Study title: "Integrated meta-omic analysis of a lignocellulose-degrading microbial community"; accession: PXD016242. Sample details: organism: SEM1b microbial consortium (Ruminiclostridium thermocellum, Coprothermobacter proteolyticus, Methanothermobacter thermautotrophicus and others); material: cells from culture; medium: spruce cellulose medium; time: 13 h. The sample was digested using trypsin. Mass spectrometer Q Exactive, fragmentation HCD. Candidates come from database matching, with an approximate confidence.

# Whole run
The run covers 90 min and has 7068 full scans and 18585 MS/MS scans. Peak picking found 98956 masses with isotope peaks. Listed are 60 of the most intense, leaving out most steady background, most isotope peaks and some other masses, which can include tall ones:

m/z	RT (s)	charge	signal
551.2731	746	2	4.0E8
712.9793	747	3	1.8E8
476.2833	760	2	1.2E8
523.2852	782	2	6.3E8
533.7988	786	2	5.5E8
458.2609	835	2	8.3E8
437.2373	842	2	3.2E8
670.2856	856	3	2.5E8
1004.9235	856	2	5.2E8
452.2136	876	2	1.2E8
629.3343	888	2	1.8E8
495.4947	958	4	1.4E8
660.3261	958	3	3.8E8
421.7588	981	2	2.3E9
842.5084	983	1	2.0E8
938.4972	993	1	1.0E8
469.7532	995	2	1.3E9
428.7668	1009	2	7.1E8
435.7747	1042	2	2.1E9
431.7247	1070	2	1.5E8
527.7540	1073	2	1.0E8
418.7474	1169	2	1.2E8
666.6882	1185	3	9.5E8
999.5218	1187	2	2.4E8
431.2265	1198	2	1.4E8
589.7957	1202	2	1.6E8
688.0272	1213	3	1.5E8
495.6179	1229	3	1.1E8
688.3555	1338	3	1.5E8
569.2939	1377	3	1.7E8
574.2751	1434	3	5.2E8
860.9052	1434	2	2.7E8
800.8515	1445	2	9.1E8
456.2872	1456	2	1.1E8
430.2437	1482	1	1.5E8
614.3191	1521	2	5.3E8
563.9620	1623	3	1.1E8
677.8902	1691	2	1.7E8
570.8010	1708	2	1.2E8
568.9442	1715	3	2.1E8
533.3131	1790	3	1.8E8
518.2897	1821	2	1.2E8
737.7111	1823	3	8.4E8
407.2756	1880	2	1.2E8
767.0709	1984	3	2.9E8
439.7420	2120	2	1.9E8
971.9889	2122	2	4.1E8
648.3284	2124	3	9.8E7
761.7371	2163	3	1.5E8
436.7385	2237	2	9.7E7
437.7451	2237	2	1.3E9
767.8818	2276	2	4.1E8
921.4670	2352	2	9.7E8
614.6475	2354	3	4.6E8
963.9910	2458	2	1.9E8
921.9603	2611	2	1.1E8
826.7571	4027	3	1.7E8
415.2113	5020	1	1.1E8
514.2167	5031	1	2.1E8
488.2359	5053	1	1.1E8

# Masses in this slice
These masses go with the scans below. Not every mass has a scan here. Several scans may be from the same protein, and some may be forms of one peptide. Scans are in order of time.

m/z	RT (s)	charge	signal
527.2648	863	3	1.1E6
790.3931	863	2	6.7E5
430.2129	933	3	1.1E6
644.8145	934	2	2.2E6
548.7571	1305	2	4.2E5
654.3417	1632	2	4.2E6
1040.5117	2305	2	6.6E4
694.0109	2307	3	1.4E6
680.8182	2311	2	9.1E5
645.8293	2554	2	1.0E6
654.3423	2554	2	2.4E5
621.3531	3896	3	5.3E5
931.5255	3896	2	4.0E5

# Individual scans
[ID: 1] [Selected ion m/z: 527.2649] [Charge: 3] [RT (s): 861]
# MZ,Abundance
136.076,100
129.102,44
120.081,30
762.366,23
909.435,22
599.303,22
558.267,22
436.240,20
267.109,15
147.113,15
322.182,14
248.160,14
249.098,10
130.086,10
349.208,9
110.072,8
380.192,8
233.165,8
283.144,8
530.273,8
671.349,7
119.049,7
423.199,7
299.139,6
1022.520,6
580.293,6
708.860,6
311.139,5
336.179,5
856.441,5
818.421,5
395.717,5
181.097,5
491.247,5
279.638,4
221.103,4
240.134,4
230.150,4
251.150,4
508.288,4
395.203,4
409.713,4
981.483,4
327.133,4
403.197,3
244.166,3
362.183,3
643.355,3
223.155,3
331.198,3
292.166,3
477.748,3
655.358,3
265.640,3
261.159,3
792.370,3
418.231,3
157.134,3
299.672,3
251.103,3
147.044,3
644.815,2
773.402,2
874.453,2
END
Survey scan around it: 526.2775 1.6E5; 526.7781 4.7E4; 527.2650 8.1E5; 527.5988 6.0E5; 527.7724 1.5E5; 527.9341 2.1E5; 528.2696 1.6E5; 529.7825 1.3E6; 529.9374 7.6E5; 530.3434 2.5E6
Possible identities: {"YKEHIFYYSTTK": "99%"}
Explained peaks:
110.072	imm(H)
120.081	imm(F)
129.102	y1-H2O
130.086	y1-NH3
136.076	imm(Y)
147.113	y1
223.155	int(HI-CO)
230.150	y2-H2O
233.165	int(IF-CO)
248.160	y2
249.098	int(EH-H2O)
251.103	int(YS)
251.150	int(HI)
261.159	int(IF)
267.109	int(EH)
279.638	b4(2+)
283.144	int(FY-CO)
292.166	b2
299.139	int(YY-CO)
311.139	int(FY)
327.133	int(YY)
331.198	y3-H2O
336.179	b5(2+)
349.208	y3
362.183	int(EHI-H2O)
380.192	int(EHI)
395.203	int(KEH)
403.197	b3-H2O
409.713	b6(2+)
418.231	y4-H2O
436.240	y4
491.247	b7(2+)
508.288	int(KEHI)
530.273	a4
558.267	b4
580.293	y9(2+)
599.303	y5
643.355	a5
644.815	y10(2+)
671.349	b5
708.860	y11(2+)
762.366	y6
818.421	b6
909.435	y7
981.483	b7
1022.520	y8

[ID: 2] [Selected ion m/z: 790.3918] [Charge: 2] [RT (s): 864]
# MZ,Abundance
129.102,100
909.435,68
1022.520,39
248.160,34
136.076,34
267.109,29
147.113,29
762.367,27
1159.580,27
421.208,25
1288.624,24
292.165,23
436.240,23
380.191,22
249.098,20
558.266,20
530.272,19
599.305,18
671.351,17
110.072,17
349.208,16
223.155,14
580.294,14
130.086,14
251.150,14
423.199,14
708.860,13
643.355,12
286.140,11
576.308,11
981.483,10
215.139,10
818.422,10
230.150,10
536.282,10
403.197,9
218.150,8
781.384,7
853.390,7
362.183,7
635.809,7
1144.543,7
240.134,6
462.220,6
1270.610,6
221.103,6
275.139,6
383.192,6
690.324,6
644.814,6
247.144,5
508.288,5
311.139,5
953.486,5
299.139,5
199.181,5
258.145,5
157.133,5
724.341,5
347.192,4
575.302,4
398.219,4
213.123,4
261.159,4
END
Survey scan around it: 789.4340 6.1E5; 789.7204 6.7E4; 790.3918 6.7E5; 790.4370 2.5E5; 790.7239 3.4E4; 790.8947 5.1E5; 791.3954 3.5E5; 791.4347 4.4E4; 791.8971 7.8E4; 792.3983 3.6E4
Same neutral mass as scan 1, in a different charge state and at about the same time. Recurring here: that scan's y4, y5, y6, y7, y8, y9(2+), y10(2+) and y11(2+).
Possible identities: {"YKEHIFYYSTTK": "99%"}
Explained peaks:
110.072	imm(H)
129.102	y1-H2O
130.086	y1-NH3
136.076	imm(Y)
147.113	y1
223.155	int(HI-CO)
230.150	y2-H2O
240.134	int(KE-H2O)
248.160	y2
249.098	int(EH-H2O)
251.150	int(HI)
258.145	int(KE)
261.159	int(IF)
267.109	int(EH)
275.139	b2-NH3
292.165	b2
311.139	int(FY)
349.208	y3
362.183	int(EHI-H2O)
380.191	int(EHI)
398.219	int(HIF)
403.197	b3-H2O
421.208	b3
436.240	y4
508.288	int(KEHI)
530.272	a4
558.266	b4
580.294	y9(2+)
599.305	y5
635.809	y10-H2O(2+)
643.355	a5
644.814	y10(2+)
671.351	b5
708.860	y11(2+)
762.367	y6
781.384	precursor-H2O(2+)
818.422	b6
909.435	y7
953.486	a7
981.483	b7
1022.520	y8
1144.543	b8
1159.580	y9
1270.610	y10-H2O
1288.624	y10

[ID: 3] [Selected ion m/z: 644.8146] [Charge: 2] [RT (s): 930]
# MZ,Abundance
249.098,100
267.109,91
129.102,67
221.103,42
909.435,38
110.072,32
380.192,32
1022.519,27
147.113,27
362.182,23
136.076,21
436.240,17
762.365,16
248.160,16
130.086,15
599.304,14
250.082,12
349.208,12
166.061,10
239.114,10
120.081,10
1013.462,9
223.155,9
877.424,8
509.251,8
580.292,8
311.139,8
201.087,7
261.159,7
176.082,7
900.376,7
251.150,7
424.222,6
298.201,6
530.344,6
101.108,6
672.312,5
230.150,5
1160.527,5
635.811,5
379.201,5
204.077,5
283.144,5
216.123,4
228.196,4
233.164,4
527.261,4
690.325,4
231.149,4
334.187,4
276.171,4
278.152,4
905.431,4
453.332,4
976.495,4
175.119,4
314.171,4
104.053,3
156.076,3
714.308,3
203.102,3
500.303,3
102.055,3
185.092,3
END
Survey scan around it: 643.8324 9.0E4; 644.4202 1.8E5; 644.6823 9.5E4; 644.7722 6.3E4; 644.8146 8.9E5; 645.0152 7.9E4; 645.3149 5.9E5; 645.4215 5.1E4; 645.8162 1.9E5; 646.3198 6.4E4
Relative to scan 2, the neutral mass is about 291.15 Da lighter. The peaks in common include scan 2's y2, y3, y4, y5, y6, y7, y8 and y9(2+). Moved by the same mass: scan 2's b4 to 267.109 (b2 here), b5 to 380.192 (b3 here), b6 to 527.261 (b4 here), b7 to 690.325 (b5 here).
Possible identities: {"EHIFYYSTTK": "99%"}
Explained peaks:
101.108	imm(K)
102.055	a1
110.072	imm(H)
120.081	imm(F)
129.102	y1-H2O
130.086	y1-NH3
136.076	imm(Y)
147.113	y1
185.092	int(TT-H2O)
203.102	int(TT)
223.155	int(HI-CO)
230.150	y2-H2O
233.164	int(IF-CO)
239.114	a2
248.160	y2
249.098	b2-H2O
251.150	int(HI)
261.159	int(IF)
267.109	b2
283.144	int(FY-CO)
311.139	int(FY)
349.208	y3
362.182	b3-H2O
380.192	b3
424.222	int(IFY)
436.240	y4
509.251	b4-H2O
527.261	b4
580.292	y9(2+)
599.304	y5
635.811	precursor-H2O(2+)
672.312	b5-H2O
690.325	b5
762.365	y6
909.435	y7
1022.519	y8

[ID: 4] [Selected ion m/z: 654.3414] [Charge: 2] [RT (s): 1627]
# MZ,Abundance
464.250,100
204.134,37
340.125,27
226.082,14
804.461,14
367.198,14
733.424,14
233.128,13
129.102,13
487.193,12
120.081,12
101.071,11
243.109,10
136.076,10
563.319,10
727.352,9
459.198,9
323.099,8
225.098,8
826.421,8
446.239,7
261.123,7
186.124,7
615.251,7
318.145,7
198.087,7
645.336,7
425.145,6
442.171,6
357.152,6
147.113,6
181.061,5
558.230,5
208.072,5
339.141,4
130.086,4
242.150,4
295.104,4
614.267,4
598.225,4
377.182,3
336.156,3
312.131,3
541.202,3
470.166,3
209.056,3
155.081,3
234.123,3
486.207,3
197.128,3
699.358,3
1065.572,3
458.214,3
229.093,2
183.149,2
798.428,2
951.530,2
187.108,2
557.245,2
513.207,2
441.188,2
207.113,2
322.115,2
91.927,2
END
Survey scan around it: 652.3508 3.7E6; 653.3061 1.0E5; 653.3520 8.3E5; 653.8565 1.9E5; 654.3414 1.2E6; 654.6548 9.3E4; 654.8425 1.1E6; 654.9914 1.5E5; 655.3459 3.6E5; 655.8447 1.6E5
Possible identities: {"QNNFAGLVPYGK": "99%"}
Explained peaks:
101.071	a1
120.081	imm(F)
129.102	y1-H2O
130.086	y1-NH3
136.076	imm(Y)
147.113	y1
186.124	y2-H2O
187.108	y2-NH3
197.128	int(VP)
204.134	y2
225.098	b2-H2O
226.082	b2-NH3
229.093	int(NN)
233.128	int(PY-CO)
242.150	int(AGL)
243.109	b2
261.123	int(PY)
318.145	int(PYG)
339.141	b3-H2O
340.125	b3-NH3
357.152	b3
367.198	y3
446.239	y4-H2O
464.250	y4
486.207	b4-H2O
487.193	b4-NH3
557.245	b5-H2O
558.230	b5-NH3
563.319	y5
614.267	b6-H2O
615.251	b6-NH3
645.336	precursor-H2O(2+)
727.352	b7-H2O
733.424	y7
804.461	y8
826.421	b8-H2O
951.530	y9
1065.572	y10

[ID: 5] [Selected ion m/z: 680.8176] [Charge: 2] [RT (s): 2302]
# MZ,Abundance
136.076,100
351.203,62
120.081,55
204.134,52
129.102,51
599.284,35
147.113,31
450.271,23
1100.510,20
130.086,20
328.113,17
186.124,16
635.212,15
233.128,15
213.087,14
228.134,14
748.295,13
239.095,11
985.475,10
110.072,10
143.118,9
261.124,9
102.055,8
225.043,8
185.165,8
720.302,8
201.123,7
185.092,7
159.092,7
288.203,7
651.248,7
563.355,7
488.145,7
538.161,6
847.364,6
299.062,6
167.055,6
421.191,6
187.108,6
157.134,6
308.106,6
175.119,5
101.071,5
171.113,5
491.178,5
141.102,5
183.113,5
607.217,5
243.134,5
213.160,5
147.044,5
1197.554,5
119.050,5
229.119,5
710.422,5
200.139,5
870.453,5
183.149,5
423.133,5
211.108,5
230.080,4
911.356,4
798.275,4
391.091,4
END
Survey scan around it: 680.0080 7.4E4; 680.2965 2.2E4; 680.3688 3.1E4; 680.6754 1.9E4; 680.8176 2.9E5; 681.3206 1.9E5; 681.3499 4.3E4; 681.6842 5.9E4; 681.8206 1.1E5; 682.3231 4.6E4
Possible identities: {"YPDDC(cam)FIVFGK": "99%"}
Explained peaks:
120.081	imm(F)
129.102	y1-H2O
130.086	y1-NH3
136.076	imm(Y)
147.113	y1
185.092	int(PD-CO)
185.165	int(IV-CO)
186.124	y2-H2O
187.108	y2-NH3
204.134	y2
213.087	int(PD)
213.160	int(IV)
233.128	a2
261.124	b2
308.106	int(C(cam)F)
328.113	int(PDD)
351.203	y3
391.091	int(DDC(cam))
421.191	int(C(cam)FI)
423.133	int(DC(cam)F)
450.271	y4
488.145	int(PDDC(cam))
491.178	b4
538.161	int(DDC(cam)F)
563.355	y5
599.284	y10(2+)
635.212	int(PDDC(cam)F)
710.422	y6
748.295	int(PDDC(cam)FI)
798.275	b6
870.453	y7
911.356	b7
985.475	y8
1100.510	y9
1197.554	y10

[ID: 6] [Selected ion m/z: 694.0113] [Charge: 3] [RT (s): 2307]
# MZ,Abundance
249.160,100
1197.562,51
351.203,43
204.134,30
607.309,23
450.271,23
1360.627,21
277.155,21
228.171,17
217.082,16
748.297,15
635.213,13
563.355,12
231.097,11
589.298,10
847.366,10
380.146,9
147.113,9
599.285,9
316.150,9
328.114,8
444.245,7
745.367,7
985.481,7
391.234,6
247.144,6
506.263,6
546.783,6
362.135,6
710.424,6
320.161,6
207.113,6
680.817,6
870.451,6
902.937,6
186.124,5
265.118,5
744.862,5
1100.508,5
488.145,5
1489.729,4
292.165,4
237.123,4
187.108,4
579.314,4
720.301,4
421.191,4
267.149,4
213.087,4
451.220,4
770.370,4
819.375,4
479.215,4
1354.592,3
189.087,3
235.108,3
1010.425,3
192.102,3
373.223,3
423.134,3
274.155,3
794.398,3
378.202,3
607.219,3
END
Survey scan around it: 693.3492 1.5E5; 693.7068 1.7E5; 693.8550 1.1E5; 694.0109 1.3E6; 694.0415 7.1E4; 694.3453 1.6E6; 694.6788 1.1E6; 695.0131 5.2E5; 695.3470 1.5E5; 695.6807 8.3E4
Relative to scan 5, this peptide measures about 719.39 Da heavier. The peaks in common include that scan's y4, y5, y6, y7, y8, y9, y10 and y10(2+).
Possible identities: {"LYTDVKYPDDC(cam)FIVFGK": "99%"}
Explained peaks:
147.113	y1
186.124	y2-H2O
187.108	y2-NH3
189.087	int(TD-CO)
204.134	y2
213.087	int(PD)
217.082	int(TD)
228.171	int(VK)
237.123	int(YT-CO)
247.144	int(VF)
249.160	a2
265.118	int(YT)
277.155	b2
292.165	int(KY)
316.150	int(TDV)
328.114	int(PDD)
351.203	y3
362.135	int(YTD-H2O)
378.202	b3
380.146	int(YTD)
391.234	int(VKY)
421.191	int(C(cam)FI)
423.134	int(DC(cam)F)
444.245	int(TDVK)
450.271	y4
479.215	int(YTDV)
488.145	int(PDDC(cam))
506.263	int(DVKY)
563.355	y5
599.285	y10(2+)
635.213	int(PDDC(cam)F)
680.817	y11(2+)
710.424	y6
744.862	y12(2+)
745.367	y12(2+)+i
748.297	int(PDDC(cam)FI)
794.398	y13(2+)
870.451	y7
985.481	y8
1100.508	y9
1197.562	y10
1360.627	y11

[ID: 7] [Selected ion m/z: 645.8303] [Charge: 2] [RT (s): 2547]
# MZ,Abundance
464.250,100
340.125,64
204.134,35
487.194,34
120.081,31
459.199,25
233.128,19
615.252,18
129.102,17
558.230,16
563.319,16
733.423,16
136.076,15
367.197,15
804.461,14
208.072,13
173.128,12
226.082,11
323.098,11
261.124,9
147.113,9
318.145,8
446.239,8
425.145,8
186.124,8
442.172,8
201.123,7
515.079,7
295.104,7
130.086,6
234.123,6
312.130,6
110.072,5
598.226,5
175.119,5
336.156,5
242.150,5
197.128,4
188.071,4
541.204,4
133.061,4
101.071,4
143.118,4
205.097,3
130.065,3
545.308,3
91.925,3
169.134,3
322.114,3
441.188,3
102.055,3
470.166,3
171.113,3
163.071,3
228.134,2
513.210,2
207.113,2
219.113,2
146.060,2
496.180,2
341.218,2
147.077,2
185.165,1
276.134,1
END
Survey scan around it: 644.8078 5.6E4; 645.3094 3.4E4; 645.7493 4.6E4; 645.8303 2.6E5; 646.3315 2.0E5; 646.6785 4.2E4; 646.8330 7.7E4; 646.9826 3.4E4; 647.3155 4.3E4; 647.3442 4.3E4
Relative to scan 4, the neutral mass is about 17.02 Da lighter. Shared peaks include that scan's y1, y2, y3, y4, y5, y7 and y8. Shifted by that mass: that scan's b2 to 226.082, b3 to 340.125.
Possible identities: {"(pyro)-QNNFAGLVPYGK": "99%"}
Explained peaks:
101.071	imm(Q)
120.081	imm(F)
129.102	y1-H2O
130.086	y1-NH3
136.076	imm(Y)
143.118	int(GL-CO)
147.113	y1
169.134	int(VP-CO)
171.113	int(GL)
186.124	y2-H2O
197.128	int(VP)
204.134	y2
208.072	b2-H2O
219.113	int(FA)
226.082	b2
233.128	int(PY-CO)
242.150	int(AGL)
261.124	int(PY)
276.134	int(FAG)
312.130	a3
318.145	int(PYG)
322.114	b3-H2O
323.098	b3-NH3
340.125	b3
341.218	int(AGLV)
367.197	y3
446.239	y4-H2O
459.199	a4
464.250	y4
470.166	b4-NH3
487.194	b4
541.204	b5-NH3
558.230	b5
563.319	y5
598.226	b6-NH3
615.252	b6
733.423	y7
804.461	y8

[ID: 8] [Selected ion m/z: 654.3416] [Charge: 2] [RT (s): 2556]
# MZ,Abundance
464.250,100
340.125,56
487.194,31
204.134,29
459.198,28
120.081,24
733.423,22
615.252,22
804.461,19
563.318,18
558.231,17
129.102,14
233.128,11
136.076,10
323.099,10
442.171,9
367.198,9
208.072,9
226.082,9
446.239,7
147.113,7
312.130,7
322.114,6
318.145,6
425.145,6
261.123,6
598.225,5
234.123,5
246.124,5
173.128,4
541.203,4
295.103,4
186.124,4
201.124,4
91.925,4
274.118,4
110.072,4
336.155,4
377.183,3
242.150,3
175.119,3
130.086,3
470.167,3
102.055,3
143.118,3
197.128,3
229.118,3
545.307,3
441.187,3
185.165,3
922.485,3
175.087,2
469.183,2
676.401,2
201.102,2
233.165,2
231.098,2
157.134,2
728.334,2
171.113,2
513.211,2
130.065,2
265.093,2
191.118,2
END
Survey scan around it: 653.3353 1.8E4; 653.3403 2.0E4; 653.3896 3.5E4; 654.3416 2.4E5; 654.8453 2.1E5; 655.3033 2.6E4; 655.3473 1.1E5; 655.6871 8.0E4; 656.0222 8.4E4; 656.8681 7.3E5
The same precursor as scan 4, but 15 min later. The peaks in common include scan 4's y1, y2, y3, y4, y5, y7 and y8.
Possible identities: {"QNNFAGLVPYGK": "99%"}
Explained peaks:
120.081	imm(F)
129.102	y1-H2O
130.086	y1-NH3
136.076	imm(Y)
143.118	int(GL-CO)
147.113	y1
171.113	int(GL)
186.124	y2-H2O
197.128	int(VP)
204.134	y2
226.082	b2-NH3
233.128	int(PY-CO)
242.150	int(AGL)
261.123	int(PY)
318.145	int(PYG)
340.125	b3-NH3
367.198	y3
446.239	y4-H2O
464.250	y4
487.194	b4-NH3
558.231	b5-NH3
563.318	y5
615.252	b6-NH3
676.401	y6
728.334	b7-NH3
733.423	y7
804.461	y8

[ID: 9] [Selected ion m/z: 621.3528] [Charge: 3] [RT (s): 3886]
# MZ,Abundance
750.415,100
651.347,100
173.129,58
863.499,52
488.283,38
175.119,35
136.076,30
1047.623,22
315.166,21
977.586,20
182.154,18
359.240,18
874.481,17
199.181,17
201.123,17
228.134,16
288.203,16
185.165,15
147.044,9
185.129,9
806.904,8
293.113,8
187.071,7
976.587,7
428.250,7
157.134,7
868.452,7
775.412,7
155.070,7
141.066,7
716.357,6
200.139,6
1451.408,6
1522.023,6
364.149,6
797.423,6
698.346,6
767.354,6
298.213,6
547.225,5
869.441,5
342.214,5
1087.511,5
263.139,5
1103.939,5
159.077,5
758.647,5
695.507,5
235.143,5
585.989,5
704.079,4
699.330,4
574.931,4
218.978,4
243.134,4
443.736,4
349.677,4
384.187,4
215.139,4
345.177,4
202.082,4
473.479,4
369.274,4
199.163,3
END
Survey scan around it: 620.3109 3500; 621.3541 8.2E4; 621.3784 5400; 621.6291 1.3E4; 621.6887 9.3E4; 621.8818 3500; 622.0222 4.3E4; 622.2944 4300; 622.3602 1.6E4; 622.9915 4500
Possible identities: {"SLNLSNSVAIIVYEALR": "99%"}
Explained peaks:
136.076	imm(Y)
157.134	int(AI-CO)
173.129	a2
175.119	y1
185.129	int(AI)
200.139	int(LN-CO)
201.123	b2
202.082	int(SN)
228.134	int(LN)
235.143	int(VY-CO)
263.139	int(VY)
288.203	y2
293.113	int(YE)
298.213	int(AII)
315.166	b3
342.214	y3-NH3
359.240	y3
364.149	int(YEA)
428.250	b4
488.283	y4
651.347	y5
698.346	b7-H2O
699.330	b7-NH3
716.357	b7
750.415	y6
797.423	b8-H2O
863.499	y7
868.452	b9-H2O
869.441	b9-NH3
976.587	y8
1047.623	y9

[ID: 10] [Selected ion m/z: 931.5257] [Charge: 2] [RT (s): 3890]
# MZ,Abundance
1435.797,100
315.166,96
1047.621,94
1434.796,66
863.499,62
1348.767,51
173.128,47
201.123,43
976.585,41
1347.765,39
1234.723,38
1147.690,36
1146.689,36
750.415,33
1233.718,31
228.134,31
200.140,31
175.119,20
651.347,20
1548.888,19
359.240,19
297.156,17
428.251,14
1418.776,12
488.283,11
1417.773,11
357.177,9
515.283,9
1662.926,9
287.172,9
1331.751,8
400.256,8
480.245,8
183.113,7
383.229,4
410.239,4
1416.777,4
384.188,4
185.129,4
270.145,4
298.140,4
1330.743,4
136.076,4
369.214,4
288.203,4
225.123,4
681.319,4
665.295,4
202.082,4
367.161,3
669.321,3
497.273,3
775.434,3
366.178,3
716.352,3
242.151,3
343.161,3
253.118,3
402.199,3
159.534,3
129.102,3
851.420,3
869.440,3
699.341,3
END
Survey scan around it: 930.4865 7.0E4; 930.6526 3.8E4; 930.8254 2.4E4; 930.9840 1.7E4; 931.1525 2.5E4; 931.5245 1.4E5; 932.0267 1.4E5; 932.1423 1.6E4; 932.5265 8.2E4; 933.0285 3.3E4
The same neutral mass as scan 9, in a different charge state and at about the same time. Recurring here: scan 9's y2, y3, y4, y5, y6, y7, y8 and y9.
Possible identities: {"SLNLSNSVAIIVYEALR": "99%"}
Explained peaks:
136.076	imm(Y)
173.128	a2
175.119	y1
183.113	b2-H2O
185.129	int(AI)
200.140	int(LN-CO)
201.123	b2
202.082	int(SN)
228.134	int(LN)
287.172	a3
288.203	y2
297.156	b3-H2O
298.140	b3-NH3
315.166	b3
359.240	y3
400.256	a4
402.199	int(LSNS)
410.239	b4-H2O
428.251	b4
488.283	y4
497.273	b5-H2O
515.283	b5
651.347	y5
716.352	b7
750.415	y6
863.499	y7
869.440	b9-NH3
976.585	y8
1047.621	y9
1146.689	y10
1147.690	y10+i
1233.718	y11
1234.723	y11+i
1330.743	y12-NH3
1347.765	y12
1348.767	y12+i
1416.777	y13-H2O
1417.773	y13-NH3
1418.776	y13-NH3+i
1434.796	y13
1435.797	y13+i

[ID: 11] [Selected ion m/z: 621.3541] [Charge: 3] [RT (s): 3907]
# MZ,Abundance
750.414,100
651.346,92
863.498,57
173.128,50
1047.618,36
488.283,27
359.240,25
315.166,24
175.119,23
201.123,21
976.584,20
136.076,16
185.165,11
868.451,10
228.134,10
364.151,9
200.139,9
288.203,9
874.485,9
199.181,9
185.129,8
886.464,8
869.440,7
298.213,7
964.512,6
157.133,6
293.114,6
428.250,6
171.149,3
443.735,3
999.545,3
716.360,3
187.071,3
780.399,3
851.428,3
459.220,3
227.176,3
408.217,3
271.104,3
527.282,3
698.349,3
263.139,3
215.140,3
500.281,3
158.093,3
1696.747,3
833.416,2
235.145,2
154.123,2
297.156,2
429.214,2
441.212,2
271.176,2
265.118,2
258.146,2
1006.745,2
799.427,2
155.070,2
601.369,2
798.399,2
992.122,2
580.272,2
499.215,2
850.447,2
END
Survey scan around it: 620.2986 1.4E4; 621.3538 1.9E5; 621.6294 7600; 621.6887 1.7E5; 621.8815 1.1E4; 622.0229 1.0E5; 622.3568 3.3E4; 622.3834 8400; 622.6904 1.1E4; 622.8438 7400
Same neutral mass as scan 10, at another charge and at about the same time. The peaks in common include scan 10's y2, y3, y4, y5, y6, y7, y8 and y9.
Possible identities: {"SLNLSNSVAIIVYEALR": "99%"}
Explained peaks:
136.076	imm(Y)
157.133	int(AI-CO)
158.093	y1-NH3
173.128	a2
175.119	y1
185.129	int(AI)
199.181	int(II-CO)
200.139	int(LN-CO)
201.123	b2
227.176	int(II)
228.134	int(LN)
235.145	int(VY-CO)
258.146	int(SVA)
263.139	int(VY)
265.118	int(YE-CO)
271.176	y2-NH3
288.203	y2
293.114	int(YE)
297.156	b3-H2O
298.213	int(AII)
315.166	b3
359.240	y3
364.151	int(YEA)
428.250	b4
488.283	y4
651.346	y5
698.349	b7-H2O
716.360	b7
750.414	y6
798.399	b8-NH3
863.498	y7
868.451	b9-H2O
869.440	b9-NH3
886.464	b9
976.584	y8
999.545	b10
1047.618	y9

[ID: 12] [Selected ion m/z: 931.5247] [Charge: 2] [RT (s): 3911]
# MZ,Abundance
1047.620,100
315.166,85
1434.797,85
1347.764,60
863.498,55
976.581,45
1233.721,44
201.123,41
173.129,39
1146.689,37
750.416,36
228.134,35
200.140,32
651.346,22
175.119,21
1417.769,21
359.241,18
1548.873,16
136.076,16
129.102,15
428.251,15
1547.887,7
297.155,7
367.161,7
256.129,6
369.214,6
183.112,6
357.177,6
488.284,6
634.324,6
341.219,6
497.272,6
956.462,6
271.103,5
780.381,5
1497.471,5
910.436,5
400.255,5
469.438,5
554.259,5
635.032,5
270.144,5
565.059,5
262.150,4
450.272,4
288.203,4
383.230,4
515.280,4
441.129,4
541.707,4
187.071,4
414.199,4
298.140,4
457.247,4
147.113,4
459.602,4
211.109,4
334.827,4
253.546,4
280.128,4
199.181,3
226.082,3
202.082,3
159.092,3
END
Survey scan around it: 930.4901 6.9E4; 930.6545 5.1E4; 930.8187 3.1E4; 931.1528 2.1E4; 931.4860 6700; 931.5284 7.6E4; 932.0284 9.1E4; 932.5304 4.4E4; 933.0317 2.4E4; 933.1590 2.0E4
The same neutral mass as scan 9, at another charge and at about the same time. Recurring here: scan 9's y2, y3, y4, y5, y6, y7, y8 and y9.
Possible identities: {"SLNLSNSVAIIVYEALR": "99%"}
Explained peaks:
136.076	imm(Y)
173.129	a2
175.119	y1
183.112	b2-H2O
200.140	int(LN-CO)
201.123	b2
202.082	int(SN)
228.134	int(LN)
288.203	y2
297.155	b3-H2O
298.140	b3-NH3
315.166	b3
341.219	int(LNL)
359.241	y3
400.255	a4
428.251	b4
488.284	y4
497.272	b5-H2O
515.280	b5
634.324	y5-NH3
651.346	y5
750.416	y6
863.498	y7
976.581	y8
1047.620	y9
1146.689	y10
1233.721	y11
1347.764	y12
1417.769	y13-NH3
1434.797	y13
1547.887	y14

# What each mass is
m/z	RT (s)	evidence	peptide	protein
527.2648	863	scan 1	YKEHIFYYSTTK	Putative tRNA (cytidine(34)-2'-O)-methyltransferase (A3DBN9)
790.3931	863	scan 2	YKEHIFYYSTTK	Putative tRNA (cytidine(34)-2'-O)-methyltransferase (A3DBN9)
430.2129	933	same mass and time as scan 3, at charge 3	EHIFYYSTTK	Putative tRNA (cytidine(34)-2'-O)-methyltransferase (A3DBN9)
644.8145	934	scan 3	EHIFYYSTTK	Putative tRNA (cytidine(34)-2'-O)-methyltransferase (A3DBN9)
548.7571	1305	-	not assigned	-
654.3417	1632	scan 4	QNNFAGLVPYGK	Putative tRNA (cytidine(34)-2'-O)-methyltransferase (A3DBN9)
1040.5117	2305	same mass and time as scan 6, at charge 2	LYTDVKYPDDC(cam)FIVFGK	Putative tRNA (cytidine(34)-2'-O)-methyltransferase (A3DBN9)
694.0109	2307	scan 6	LYTDVKYPDDC(cam)FIVFGK	Putative tRNA (cytidine(34)-2'-O)-methyltransferase (A3DBN9)
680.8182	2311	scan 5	YPDDC(cam)FIVFGK	Putative tRNA (cytidine(34)-2'-O)-methyltransferase (A3DBN9)
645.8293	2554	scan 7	(pyro)-QNNFAGLVPYGK	Putative tRNA (cytidine(34)-2'-O)-methyltransferase (A3DBN9)
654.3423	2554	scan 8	QNNFAGLVPYGK	Putative tRNA (cytidine(34)-2'-O)-methyltransferase (A3DBN9)
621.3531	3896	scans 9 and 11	SLNLSNSVAIIVYEALR	Putative tRNA (cytidine(34)-2'-O)-methyltransferase (A3DBN9)
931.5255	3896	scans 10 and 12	SLNLSNSVAIIVYEALR	Putative tRNA (cytidine(34)-2'-O)-methyltransferase (A3DBN9)

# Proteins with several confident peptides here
- Scans 1, 2, 3, 4, 5, 6, 7, 8, 9, 10, 11 and 12: 6 peptides of Putative tRNA (cytidine(34)-2'-O)-methyltransferase (Cthe_0127, A3DBN9, Acetivibrio thermocellus). These scans cover residues 71-82, 86-102 and 130-158 of its 164 residues.